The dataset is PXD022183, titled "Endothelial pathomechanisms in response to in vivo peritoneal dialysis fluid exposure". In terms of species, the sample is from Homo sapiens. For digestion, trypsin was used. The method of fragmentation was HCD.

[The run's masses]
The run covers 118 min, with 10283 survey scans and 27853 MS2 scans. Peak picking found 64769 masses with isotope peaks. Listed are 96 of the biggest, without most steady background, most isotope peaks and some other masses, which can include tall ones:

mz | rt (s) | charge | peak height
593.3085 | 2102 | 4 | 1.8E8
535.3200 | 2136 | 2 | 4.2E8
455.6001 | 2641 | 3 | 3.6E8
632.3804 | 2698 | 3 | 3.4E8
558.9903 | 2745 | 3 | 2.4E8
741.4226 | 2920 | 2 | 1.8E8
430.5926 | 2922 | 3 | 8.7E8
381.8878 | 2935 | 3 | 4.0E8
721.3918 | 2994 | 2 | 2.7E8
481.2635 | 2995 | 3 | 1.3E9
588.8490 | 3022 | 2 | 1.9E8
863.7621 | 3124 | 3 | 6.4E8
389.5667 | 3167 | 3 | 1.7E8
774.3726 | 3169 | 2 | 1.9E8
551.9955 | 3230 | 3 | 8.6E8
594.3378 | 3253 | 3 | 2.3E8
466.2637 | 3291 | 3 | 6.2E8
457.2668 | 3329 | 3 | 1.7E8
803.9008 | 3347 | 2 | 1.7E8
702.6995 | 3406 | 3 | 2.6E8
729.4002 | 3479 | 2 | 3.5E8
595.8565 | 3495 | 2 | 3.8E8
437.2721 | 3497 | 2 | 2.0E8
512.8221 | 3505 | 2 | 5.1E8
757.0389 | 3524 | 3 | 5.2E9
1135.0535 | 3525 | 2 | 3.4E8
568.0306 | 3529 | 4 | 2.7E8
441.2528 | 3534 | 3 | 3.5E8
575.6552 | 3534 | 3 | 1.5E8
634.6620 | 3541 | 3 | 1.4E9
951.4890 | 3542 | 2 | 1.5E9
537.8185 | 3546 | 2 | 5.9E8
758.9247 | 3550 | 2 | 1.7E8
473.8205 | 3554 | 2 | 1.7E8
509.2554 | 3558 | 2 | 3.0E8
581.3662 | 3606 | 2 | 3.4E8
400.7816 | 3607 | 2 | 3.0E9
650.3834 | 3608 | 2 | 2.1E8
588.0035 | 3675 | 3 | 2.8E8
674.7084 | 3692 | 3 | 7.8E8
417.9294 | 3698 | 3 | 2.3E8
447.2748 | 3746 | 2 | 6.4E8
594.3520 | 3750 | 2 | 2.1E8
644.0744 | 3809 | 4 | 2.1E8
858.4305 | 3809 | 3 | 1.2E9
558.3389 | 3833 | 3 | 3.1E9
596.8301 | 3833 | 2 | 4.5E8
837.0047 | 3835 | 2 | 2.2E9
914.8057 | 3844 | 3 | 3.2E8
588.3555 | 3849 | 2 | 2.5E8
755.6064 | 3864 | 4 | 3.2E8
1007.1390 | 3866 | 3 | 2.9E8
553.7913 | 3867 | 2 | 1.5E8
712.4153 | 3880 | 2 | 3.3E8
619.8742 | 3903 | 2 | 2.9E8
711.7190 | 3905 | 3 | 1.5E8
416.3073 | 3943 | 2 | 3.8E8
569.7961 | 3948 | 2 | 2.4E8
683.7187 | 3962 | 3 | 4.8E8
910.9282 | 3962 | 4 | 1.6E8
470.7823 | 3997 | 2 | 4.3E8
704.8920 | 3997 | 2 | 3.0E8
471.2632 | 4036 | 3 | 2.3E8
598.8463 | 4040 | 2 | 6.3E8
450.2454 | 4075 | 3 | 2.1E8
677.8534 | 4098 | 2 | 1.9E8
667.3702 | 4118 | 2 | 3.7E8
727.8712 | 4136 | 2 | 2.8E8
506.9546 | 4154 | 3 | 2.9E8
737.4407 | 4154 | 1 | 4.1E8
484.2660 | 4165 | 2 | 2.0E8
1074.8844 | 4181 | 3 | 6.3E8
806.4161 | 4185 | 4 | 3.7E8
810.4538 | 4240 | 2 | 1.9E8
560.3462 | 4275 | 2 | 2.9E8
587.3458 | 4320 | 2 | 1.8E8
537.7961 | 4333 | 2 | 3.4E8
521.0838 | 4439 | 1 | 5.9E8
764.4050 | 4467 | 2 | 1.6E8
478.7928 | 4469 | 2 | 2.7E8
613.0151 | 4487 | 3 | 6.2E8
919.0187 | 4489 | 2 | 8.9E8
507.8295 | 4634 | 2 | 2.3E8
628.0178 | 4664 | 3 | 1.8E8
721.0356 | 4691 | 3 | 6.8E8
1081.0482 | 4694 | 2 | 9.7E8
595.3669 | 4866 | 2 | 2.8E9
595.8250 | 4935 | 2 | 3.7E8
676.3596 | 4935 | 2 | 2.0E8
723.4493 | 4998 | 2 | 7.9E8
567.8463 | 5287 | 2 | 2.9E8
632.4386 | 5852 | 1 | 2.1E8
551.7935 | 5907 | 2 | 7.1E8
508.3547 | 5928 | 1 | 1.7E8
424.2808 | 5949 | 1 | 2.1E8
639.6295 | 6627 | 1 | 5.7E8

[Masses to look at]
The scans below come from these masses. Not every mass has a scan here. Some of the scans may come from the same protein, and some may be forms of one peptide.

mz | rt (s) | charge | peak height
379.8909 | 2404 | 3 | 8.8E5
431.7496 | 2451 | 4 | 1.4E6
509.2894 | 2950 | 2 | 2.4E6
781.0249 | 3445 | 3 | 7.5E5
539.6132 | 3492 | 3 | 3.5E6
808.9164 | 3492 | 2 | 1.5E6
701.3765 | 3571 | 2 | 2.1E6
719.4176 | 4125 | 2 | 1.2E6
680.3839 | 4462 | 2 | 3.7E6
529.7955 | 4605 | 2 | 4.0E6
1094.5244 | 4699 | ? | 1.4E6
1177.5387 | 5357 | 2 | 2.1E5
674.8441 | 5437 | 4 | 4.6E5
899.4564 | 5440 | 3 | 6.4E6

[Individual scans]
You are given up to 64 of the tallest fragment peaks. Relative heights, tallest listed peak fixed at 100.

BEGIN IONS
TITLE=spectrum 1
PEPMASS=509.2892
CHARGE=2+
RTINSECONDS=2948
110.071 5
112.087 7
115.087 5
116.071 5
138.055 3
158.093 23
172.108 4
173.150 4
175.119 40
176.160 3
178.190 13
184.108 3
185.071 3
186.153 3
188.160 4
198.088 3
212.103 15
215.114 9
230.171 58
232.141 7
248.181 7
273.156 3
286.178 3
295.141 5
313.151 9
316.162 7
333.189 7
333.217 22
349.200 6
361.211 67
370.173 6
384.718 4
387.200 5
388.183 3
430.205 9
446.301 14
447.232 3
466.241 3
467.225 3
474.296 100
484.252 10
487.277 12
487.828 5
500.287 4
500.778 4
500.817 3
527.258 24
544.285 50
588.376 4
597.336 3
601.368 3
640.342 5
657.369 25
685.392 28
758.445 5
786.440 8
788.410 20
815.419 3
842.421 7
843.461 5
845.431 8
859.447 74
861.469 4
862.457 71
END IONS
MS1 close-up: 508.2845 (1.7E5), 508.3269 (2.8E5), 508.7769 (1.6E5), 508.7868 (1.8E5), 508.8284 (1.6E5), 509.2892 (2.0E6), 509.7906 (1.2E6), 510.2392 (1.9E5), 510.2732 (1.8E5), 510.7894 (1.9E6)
Candidate sequences:
1. [+229.1629]-MLPNTGR | secure
Protein: Hydroxysteroid dehydrogenase-like protein 2 (HSDL2, Q6YN16)
Labelled peaks: 112.09 is imm. R-NH3, 158.09 is y1-NH3, 175.12 is y1, 184.11 is internal-PN-CO, 212.10 is internal-PN, 215.11 is y2-NH3, 230.17 is whole tag, 232.14 is y2, 295.14 is internal-PNT-H2O, 313.15 is internal-PNT, 316.16 is y3-NH3, 333.19 is y3, 333.22 is a1, 361.21 is b1, 370.17 is internal-PNTG, 430.21 is y4-NH3, 446.30 is a2, 447.23 is y4, 474.30 is b2, 500.29 is precursor-H2O^2, 500.78 is precursor-NH3^2, 527.26 is y5-NH3, 544.29 is y5, 640.34 is y6-NH3, 657.37 is y6, 685.39 is b4, 758.45 is a5, 786.44 is b5, 843.46 is b6

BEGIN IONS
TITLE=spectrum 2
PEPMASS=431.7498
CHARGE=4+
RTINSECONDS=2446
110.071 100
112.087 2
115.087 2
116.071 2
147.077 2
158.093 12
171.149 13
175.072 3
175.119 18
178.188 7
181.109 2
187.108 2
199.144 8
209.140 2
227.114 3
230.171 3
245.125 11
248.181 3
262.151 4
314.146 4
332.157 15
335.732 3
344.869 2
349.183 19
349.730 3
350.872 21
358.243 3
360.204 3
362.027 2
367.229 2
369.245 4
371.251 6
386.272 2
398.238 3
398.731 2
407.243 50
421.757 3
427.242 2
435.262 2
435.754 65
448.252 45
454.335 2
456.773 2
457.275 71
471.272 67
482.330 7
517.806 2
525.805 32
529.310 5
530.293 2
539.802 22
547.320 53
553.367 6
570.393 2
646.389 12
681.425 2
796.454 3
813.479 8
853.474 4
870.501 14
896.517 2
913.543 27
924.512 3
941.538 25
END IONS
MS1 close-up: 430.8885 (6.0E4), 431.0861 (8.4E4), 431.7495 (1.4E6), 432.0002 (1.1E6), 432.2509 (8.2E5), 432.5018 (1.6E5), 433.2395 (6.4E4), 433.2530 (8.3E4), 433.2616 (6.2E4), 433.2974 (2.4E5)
Candidate sequences:
1. [+229.1629]-RLAQDGAHVVVSSR | secure
Protein: Dehydrogenase/reductase SDR family member 4 (DHRS4, Q9BTZ2)
Labelled peaks: 110.07 is imm. H, 112.09 is imm. R-NH3, 147.08 is internal-SS-CO, 158.09 is y1-NH3, 171.15 is internal-VV-CO, 175.07 is internal-SS, 175.12 is y1, 187.11 is internal-VS, 199.14 is internal-VV, 230.17 is whole tag, 245.13 is y2-NH3, 262.15 is y2, 332.16 is y3-NH3, 349.18 is y3, 349.73 is b4^2, 360.20 is b8^3, 386.27 is b1, 398.24 is b5-H2O^2, 398.73 is b5-NH3^2, 407.24 is b5^2, 435.75 is b6^2, 448.25 is y4, 471.27 is b7^2, 482.33 is b2-NH3, 529.31 is y5-H2O, 530.29 is y5-NH3, 539.80 is b8^2, 547.32 is y5, 553.37 is b3-NH3, 570.39 is b3, 646.39 is y6, 681.43 is b4-NH3, 796.45 is b5-NH3, 813.48 is b5, 853.47 is b6-NH3, 870.50 is b6, 913.54 is a7, 924.51 is b7-NH3, 941.54 is b7

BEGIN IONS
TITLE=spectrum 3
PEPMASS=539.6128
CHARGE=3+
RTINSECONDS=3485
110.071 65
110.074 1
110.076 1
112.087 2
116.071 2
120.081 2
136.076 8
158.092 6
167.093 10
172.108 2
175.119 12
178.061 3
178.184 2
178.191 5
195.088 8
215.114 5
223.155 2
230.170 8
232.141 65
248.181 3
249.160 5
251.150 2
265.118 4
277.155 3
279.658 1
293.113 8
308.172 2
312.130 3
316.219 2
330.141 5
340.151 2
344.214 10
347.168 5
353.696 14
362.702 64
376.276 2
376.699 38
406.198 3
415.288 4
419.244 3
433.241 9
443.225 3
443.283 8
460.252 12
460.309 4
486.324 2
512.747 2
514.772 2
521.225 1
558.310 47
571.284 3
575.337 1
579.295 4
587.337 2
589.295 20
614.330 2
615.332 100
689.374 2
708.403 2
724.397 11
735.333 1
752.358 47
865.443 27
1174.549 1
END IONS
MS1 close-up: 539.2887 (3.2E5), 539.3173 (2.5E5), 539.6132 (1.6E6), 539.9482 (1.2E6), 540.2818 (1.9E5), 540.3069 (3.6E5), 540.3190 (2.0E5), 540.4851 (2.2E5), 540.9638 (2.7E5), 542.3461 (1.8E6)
Candidate sequences:
1. [+229.1629]-NVDGHLYELDGR | secure
Protein: Ubiquitin carboxyl-terminal hydrolase isozyme L1 (UCHL1, P09936)
Labelled peaks: 110.07 is imm. H, 112.09 is imm. R-NH3, 136.08 is imm. Y, 158.09 is y1-NH3, 167.09 is internal-GH-CO, 175.12 is y1, 195.09 is internal-GH, 215.11 is y2-NH3, 223.16 is internal-HL-CO, 230.17 is whole tag, 232.14 is y2, 249.16 is internal-LY-CO, 251.15 is internal-HL, 265.12 is internal-YE-CO, 277.16 is internal-LY, 293.11 is internal-YE, 308.17 is internal-GHL, 316.22 is a1, 330.14 is y3-NH3, 344.21 is b1, 347.17 is y3, 376.70 is b5^2, 406.20 is internal-LYE, 415.29 is a2, 433.24 is b6^2, 443.23 is y4-NH3, 443.28 is b2, 460.25 is y4, 514.77 is b7^2, 521.23 is internal-YELD, 558.31 is b3, 571.28 is y5-H2O, 579.30 is b8^2, 587.34 is a4, 589.30 is y5, 615.33 is b4, 735.33 is y6-NH3, 752.36 is y6, 865.44 is y7, 1174.55 is y10

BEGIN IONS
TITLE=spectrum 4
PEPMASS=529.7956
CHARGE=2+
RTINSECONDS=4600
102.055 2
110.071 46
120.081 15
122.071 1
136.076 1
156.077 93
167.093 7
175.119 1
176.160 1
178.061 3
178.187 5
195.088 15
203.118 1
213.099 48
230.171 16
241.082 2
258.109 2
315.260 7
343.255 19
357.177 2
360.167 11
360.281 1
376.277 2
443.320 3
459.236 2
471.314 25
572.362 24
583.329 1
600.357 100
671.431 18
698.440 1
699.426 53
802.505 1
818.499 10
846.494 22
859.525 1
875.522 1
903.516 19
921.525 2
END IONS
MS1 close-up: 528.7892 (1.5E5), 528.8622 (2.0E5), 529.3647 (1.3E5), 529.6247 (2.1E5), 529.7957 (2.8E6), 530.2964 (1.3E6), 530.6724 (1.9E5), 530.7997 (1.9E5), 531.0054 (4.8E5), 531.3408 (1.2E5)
Candidate sequences:
1. [+229.1629]-LQEVFGH | secure
Protein: Arginine--tRNA ligase, cytoplasmic (RARS1, P54136)
Labelled peaks: 102.06 is imm. E, 110.07 is imm. H, 120.08 is imm. F, 156.08 is y1, 195.09 is y2-H2O, 213.10 is y2, 230.17 is whole tag, 258.11 is internal-QE, 315.26 is a1, 343.26 is b1, 357.18 is internal-QEV, 360.17 is y3, 443.32 is a2, 459.24 is y4, 471.31 is b2, 572.36 is a3, 583.33 is b3-NH3, 600.36 is b3, 671.43 is a4, 699.43 is b4, 818.50 is a5, 846.49 is b5, 875.52 is a6, 903.52 is b6

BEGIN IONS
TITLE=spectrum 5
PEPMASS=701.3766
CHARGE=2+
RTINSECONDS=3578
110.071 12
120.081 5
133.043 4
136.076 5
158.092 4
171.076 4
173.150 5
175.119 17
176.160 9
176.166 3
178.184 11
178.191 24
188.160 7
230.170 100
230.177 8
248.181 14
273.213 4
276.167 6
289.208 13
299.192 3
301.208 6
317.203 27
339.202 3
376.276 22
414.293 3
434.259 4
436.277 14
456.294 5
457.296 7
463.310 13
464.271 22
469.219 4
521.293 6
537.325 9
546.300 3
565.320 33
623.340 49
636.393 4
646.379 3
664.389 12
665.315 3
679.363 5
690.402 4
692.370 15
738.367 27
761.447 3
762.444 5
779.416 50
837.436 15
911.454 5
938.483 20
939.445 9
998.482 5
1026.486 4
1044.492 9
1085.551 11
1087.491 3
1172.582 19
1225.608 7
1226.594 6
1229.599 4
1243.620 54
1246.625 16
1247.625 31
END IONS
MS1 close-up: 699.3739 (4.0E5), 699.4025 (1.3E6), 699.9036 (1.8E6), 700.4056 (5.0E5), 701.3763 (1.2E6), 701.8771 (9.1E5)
Candidate sequences:
1. [+229.1629]-SFTVDC[+57.0215]SK[+229.1629] | secure
Protein: Filamin-A (FLNA, P21333) (or a close relative)
Labelled peaks: 120.08 is imm. F, 133.04 is imm. C(cam), 230.17 is whole tag, 289.21 is a1, 317.20 is b1, 376.28 is y1, 436.28 is a2, 463.31 is y2, 464.27 is b2, 537.33 is a3, 565.32 is b3, 623.34 is y3, 636.39 is a4, 646.38 is b4-H2O, 664.39 is b4, 692.37 is precursor-H2O^2, 738.37 is y4, 779.42 is b5, 837.44 is y5, 911.45 is a6, 938.48 is y6, 939.45 is b6, 998.48 is a7, 1026.49 is b7, 1085.55 is y7

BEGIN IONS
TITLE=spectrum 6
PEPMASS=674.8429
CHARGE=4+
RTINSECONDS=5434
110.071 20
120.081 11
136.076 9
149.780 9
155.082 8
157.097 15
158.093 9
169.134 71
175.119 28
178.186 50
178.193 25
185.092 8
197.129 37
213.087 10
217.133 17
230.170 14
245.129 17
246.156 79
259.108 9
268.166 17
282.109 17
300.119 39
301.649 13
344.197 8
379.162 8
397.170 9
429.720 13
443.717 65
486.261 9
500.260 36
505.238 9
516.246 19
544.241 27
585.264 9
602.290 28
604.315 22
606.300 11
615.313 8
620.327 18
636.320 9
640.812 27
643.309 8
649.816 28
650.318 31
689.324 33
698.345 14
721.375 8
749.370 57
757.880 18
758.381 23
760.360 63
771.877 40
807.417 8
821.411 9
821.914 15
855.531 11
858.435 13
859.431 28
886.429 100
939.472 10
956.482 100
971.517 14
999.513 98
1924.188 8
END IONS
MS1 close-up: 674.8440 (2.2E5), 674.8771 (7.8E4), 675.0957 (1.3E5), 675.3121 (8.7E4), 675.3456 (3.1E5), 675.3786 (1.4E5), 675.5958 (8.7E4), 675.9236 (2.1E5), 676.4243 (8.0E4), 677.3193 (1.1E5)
Candidate sequences:
1. [+229.1629]-FNEEHIPDSPFVVPVASPSGDAR | secure
Protein: Filamin-A (FLNA, P21333)
Labelled peaks: 110.07 is imm. H, 120.08 is imm. F, 157.10 is internal-SP-CO, 158.09 is y1-NH3, 169.13 is internal-VP-CO, 175.12 is y1, 185.09 is internal-SP, 197.13 is internal-VP, 213.09 is internal-PD, 217.13 is internal-PF-CO, 230.17 is whole tag, 245.13 is internal-PF, 246.16 is y2, 268.17 is internal-PVA, 282.11 is internal-PDS-H2O, 300.12 is internal-PDS, 301.65 is y6^2, 344.20 is internal-PFV, 397.17 is internal-PDSP, 443.72 is b5^2, 500.26 is b6^2, 505.24 is y5, 544.24 is internal-PDSPF, 585.26 is y6-NH3, 602.29 is y6, 606.30 is b8^2, 620.33 is b3, 640.81 is b9-H2O^2, 643.31 is internal-PDSPFV, 649.82 is b9^2, 650.32 is b9^2 M+1, 689.32 is y7, 698.35 is b10^2, 721.38 is a4, 749.37 is b4, 760.36 is y8, 771.88 is b11^2, 821.41 is b12^2, 821.91 is b12^2 M+1, 858.44 is a5, 859.43 is y9, 886.43 is b5, 956.48 is y10, 971.52 is a6, 999.51 is b6

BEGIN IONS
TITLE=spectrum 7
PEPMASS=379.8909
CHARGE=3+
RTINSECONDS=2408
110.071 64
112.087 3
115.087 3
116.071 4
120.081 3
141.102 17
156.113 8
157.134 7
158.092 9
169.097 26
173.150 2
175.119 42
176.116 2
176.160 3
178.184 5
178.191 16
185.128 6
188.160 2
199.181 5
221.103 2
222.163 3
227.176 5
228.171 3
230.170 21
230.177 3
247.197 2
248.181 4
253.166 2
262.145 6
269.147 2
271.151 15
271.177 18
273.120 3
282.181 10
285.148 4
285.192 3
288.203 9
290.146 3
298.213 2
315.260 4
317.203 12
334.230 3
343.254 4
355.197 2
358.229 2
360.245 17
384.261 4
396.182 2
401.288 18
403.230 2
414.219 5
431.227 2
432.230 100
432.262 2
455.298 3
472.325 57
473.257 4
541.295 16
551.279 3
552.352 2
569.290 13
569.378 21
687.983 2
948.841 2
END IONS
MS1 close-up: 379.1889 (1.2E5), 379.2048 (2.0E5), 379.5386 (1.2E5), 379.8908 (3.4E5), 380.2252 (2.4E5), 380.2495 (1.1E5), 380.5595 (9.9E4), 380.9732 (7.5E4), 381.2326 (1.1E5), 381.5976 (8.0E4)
Candidate sequences:
1. [+229.1629]-SDHPAILR | secure
Protein: Platelet-derived growth factor receptor beta (PDGFRB, P09619)
Labelled peaks: 110.07 is imm. H, 112.09 is imm. R-NH3, 141.10 is internal-PA-CO, 157.13 is internal-AI-CO, 158.09 is y1-NH3, 169.10 is internal-PA, 175.12 is y1, 185.13 is internal-AI, 199.18 is internal-IL-CO, 227.18 is internal-IL, 230.17 is whole tag, 271.18 is y2-NH3, 282.18 is internal-PAI, 285.15 is b3^2, 285.19 is y5^2, 288.20 is y2, 298.21 is internal-AIL, 317.20 is b1, 384.26 is y3-NH3, 401.29 is y3, 414.22 is b2-H2O, 432.23 is b2, 455.30 is y4-NH3, 472.33 is y4, 541.30 is a3, 551.28 is b3-H2O, 552.35 is y5-NH3, 569.29 is b3, 569.38 is y5

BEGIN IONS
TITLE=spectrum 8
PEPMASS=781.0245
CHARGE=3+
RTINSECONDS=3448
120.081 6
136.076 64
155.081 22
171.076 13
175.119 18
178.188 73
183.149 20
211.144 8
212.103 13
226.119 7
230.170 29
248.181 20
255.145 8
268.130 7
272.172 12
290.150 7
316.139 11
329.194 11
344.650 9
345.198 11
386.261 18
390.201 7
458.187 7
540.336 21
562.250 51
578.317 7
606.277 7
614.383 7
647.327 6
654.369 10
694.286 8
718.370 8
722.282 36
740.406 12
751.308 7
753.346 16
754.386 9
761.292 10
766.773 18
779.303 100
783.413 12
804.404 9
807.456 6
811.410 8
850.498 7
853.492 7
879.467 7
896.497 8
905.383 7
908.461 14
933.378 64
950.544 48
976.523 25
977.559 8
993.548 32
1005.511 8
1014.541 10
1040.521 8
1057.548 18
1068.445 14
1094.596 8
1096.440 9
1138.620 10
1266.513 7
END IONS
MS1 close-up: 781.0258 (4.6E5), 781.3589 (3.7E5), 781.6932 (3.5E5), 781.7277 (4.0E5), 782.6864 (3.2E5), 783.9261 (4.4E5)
Candidate sequences: no peptide assigned

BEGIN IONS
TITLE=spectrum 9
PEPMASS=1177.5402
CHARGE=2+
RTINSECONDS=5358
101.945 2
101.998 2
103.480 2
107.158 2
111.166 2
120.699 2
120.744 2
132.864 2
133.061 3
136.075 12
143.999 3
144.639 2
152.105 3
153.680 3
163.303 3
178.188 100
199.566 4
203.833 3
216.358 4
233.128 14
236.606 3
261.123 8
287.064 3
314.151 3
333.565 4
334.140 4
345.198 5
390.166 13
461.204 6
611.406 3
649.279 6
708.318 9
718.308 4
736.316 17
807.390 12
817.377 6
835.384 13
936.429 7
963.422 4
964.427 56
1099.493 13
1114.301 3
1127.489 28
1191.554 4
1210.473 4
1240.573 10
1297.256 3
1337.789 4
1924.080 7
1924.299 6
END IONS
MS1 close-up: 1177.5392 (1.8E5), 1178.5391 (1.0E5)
Candidate sequences:
1. [+229.1629]-DGSC[+57.0215]SVEYIPYEAGTYSLN | probable
Protein: Filamin-A (FLNA, P21333)
Labelled peaks: 133.06 is y1, 136.08 is imm. Y, 345.20 is b1, 390.17 is internal-PYE, 461.20 is internal-PYEA, 649.28 is b4, 708.32 is y7-NH3, 718.31 is b5-H2O, 736.32 is b5, 807.39 is a6, 817.38 is b6-H2O, 835.38 is b6, 936.43 is a7, 964.43 is b7, 1099.49 is a8, 1127.49 is b8, 1240.57 is b9

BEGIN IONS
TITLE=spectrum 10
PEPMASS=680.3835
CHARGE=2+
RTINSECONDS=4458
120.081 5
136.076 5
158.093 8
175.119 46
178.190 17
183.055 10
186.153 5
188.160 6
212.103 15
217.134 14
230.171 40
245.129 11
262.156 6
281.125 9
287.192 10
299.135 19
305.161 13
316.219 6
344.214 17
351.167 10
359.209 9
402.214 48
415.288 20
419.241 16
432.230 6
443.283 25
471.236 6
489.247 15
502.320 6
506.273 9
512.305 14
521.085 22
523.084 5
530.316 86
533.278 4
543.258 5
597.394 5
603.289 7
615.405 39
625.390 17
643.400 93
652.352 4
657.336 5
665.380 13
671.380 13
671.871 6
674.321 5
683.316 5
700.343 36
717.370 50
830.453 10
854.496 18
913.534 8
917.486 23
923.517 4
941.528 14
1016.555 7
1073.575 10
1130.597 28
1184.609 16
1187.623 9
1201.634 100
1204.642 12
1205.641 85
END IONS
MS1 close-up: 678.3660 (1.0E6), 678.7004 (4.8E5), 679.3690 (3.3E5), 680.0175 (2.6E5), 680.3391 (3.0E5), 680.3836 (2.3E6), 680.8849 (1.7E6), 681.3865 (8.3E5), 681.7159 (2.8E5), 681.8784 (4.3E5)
Candidate sequences:
1. [+229.1629]-GGVSIPNSPFR | secure
Protein: Filamin-A (FLNA, P21333)
Labelled peaks: 120.08 is imm. F, 158.09 is y1-NH3, 175.12 is y1, 212.10 is internal-PN, 217.13 is internal-PF-CO, 230.17 is whole tag, 245.13 is internal-PF, 281.13 is internal-PNS-H2O, 287.19 is b1, 299.14 is internal-PNS, 305.16 is y2-NH3, 316.22 is a2, 344.21 is b2, 402.21 is y3-NH3, 415.29 is a3, 419.24 is y3, 443.28 is b3, 489.25 is y4-NH3, 502.32 is a4, 506.27 is y4, 512.31 is b4-H2O, 530.32 is b4, 543.26 is internal-PNSPF, 603.29 is y5-NH3, 615.41 is a5, 625.39 is b5-H2O, 643.40 is b5, 671.38 is precursor-H2O^2, 671.87 is precursor-NH3^2, 700.34 is y6-NH3, 717.37 is y6, 830.45 is y7, 854.50 is b7, 913.53 is a8, 917.49 is y8, 923.52 is b8-H2O, 941.53 is b8, 1016.56 is y9, 1073.58 is y10

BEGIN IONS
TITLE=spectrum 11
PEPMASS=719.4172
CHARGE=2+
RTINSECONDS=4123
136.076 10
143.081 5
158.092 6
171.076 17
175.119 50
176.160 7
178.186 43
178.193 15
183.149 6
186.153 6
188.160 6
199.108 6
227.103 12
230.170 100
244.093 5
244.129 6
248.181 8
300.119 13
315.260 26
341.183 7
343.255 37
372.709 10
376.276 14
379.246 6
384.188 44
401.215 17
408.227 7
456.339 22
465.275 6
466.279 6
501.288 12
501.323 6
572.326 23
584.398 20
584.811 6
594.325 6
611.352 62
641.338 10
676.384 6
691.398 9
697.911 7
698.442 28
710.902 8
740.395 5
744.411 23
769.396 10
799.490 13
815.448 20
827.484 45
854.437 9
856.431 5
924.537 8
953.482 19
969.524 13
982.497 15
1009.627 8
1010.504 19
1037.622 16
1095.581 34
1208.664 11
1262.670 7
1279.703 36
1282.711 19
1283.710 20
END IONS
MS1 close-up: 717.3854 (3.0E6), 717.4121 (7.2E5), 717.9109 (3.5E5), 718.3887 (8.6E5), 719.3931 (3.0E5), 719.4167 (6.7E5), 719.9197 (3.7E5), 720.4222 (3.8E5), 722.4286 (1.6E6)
Candidate sequences:
1. [+229.1629]-ILQNEPLPER | secure
Protein: Double-stranded RNA-binding protein Staufen homolog 1 (STAU1, O95793)
Labelled peaks: 158.09 is y1-NH3, 175.12 is y1, 199.11 is internal-EP-CO, 227.10 is internal-EP, 230.17 is whole tag, 244.09 is internal-NE, 315.26 is a1, 343.26 is b1, 384.19 is y3-NH3, 401.22 is y3, 456.34 is b2, 584.40 is b3, 594.33 is y5-NH3, 611.35 is y5, 698.44 is b4, 710.90 is precursor-NH3^2, 740.40 is y6, 799.49 is a5, 827.48 is b5, 854.44 is y7, 924.54 is b6, 982.50 is y8, 1009.63 is a7, 1037.62 is b7, 1095.58 is y9

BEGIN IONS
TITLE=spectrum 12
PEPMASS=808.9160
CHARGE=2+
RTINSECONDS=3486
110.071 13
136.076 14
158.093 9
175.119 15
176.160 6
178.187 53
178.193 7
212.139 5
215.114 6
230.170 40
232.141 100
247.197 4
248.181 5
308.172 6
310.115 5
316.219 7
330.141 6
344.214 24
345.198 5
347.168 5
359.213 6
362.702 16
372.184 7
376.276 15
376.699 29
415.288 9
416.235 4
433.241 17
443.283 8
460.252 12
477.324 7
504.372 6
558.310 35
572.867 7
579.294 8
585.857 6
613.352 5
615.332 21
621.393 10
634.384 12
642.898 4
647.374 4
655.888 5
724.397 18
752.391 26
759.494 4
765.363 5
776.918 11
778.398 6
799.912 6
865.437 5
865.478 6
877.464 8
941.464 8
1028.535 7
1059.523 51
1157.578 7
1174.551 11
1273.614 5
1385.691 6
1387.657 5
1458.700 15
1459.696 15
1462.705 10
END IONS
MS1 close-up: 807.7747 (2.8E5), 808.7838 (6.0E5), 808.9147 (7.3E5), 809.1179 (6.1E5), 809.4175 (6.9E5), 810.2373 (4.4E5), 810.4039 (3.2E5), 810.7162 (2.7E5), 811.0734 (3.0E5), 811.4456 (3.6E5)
The same neutral mass as scan 3, at another charge and at about the same time. Shared peaks include scan 3's b6^2, b8^2, y1, y2, y3, y4, y7 and y10.
Candidate sequences:
1. [+229.1629]-NVDGHLYELDGR | secure
Protein: Ubiquitin carboxyl-terminal hydrolase isozyme L1 (UCHL1, P09936)
Labelled peaks: 110.07 is imm. H, 136.08 is imm. Y, 158.09 is y1-NH3, 175.12 is y1, 215.11 is y2-NH3, 230.17 is whole tag, 232.14 is y2, 308.17 is internal-GHL, 310.12 is internal-DGH, 316.22 is a1, 330.14 is y3-NH3, 344.21 is b1, 347.17 is y3, 415.29 is a2, 433.24 is b6^2, 443.28 is b2, 460.25 is y4, 558.31 is b3, 579.29 is b8^2, 615.33 is b4, 724.40 is a5, 752.39 is b5, 799.91 is precursor-H2O^2, 865.44 is y7, 865.48 is b6, 1028.54 is b7, 1059.52 is y9, 1157.58 is b8, 1174.55 is y10, 1273.61 is y11, 1385.69 is b10

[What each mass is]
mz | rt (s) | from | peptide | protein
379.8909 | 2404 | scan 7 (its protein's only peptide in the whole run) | [+229.1629]-SDHPAILR | PDGFRB (rests on one peptide)
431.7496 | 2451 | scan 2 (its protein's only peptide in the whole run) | [+229.1629]-RLAQDGAHVVVSSR | DHRS4 (rests on one peptide)
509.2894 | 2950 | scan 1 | [+229.1629]-MLPNTGR | HSDL2
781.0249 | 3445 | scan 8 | unknown | -
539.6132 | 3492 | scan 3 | [+229.1629]-NVDGHLYELDGR | UCHL1
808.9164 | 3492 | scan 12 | [+229.1629]-NVDGHLYELDGR | UCHL1
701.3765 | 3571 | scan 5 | [+229.1629]-SFTVDC[+57.0215]SK[+229.1629] | FLNA (or a close relative)
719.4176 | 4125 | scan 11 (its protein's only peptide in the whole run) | [+229.1629]-ILQNEPLPER | STAU1 (rests on one peptide)
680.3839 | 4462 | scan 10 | [+229.1629]-GGVSIPNSPFR | FLNA
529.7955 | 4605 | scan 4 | [+229.1629]-LQEVFGH | RARS1
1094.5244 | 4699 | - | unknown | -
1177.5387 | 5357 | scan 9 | [+229.1629]-DGSC[+57.0215]SVEYIPYEAGTYSLN | FLNA
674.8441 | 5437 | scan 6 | [+229.1629]-FNEEHIPDSPFVVPVASPSGDAR | FLNA
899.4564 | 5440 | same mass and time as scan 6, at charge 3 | [+229.1629]-FNEEHIPDSPFVVPVASPSGDAR | FLNA

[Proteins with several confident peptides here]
- Scans 5, 6, 9 and 10: 4 peptides of Filamin-A (FLNA, P21333). These scans cover residues 750-760, 1407-1425, 2311-2333 and 2577-2584 of its 2647 residues. 1 of the peptides could also come from a close relative.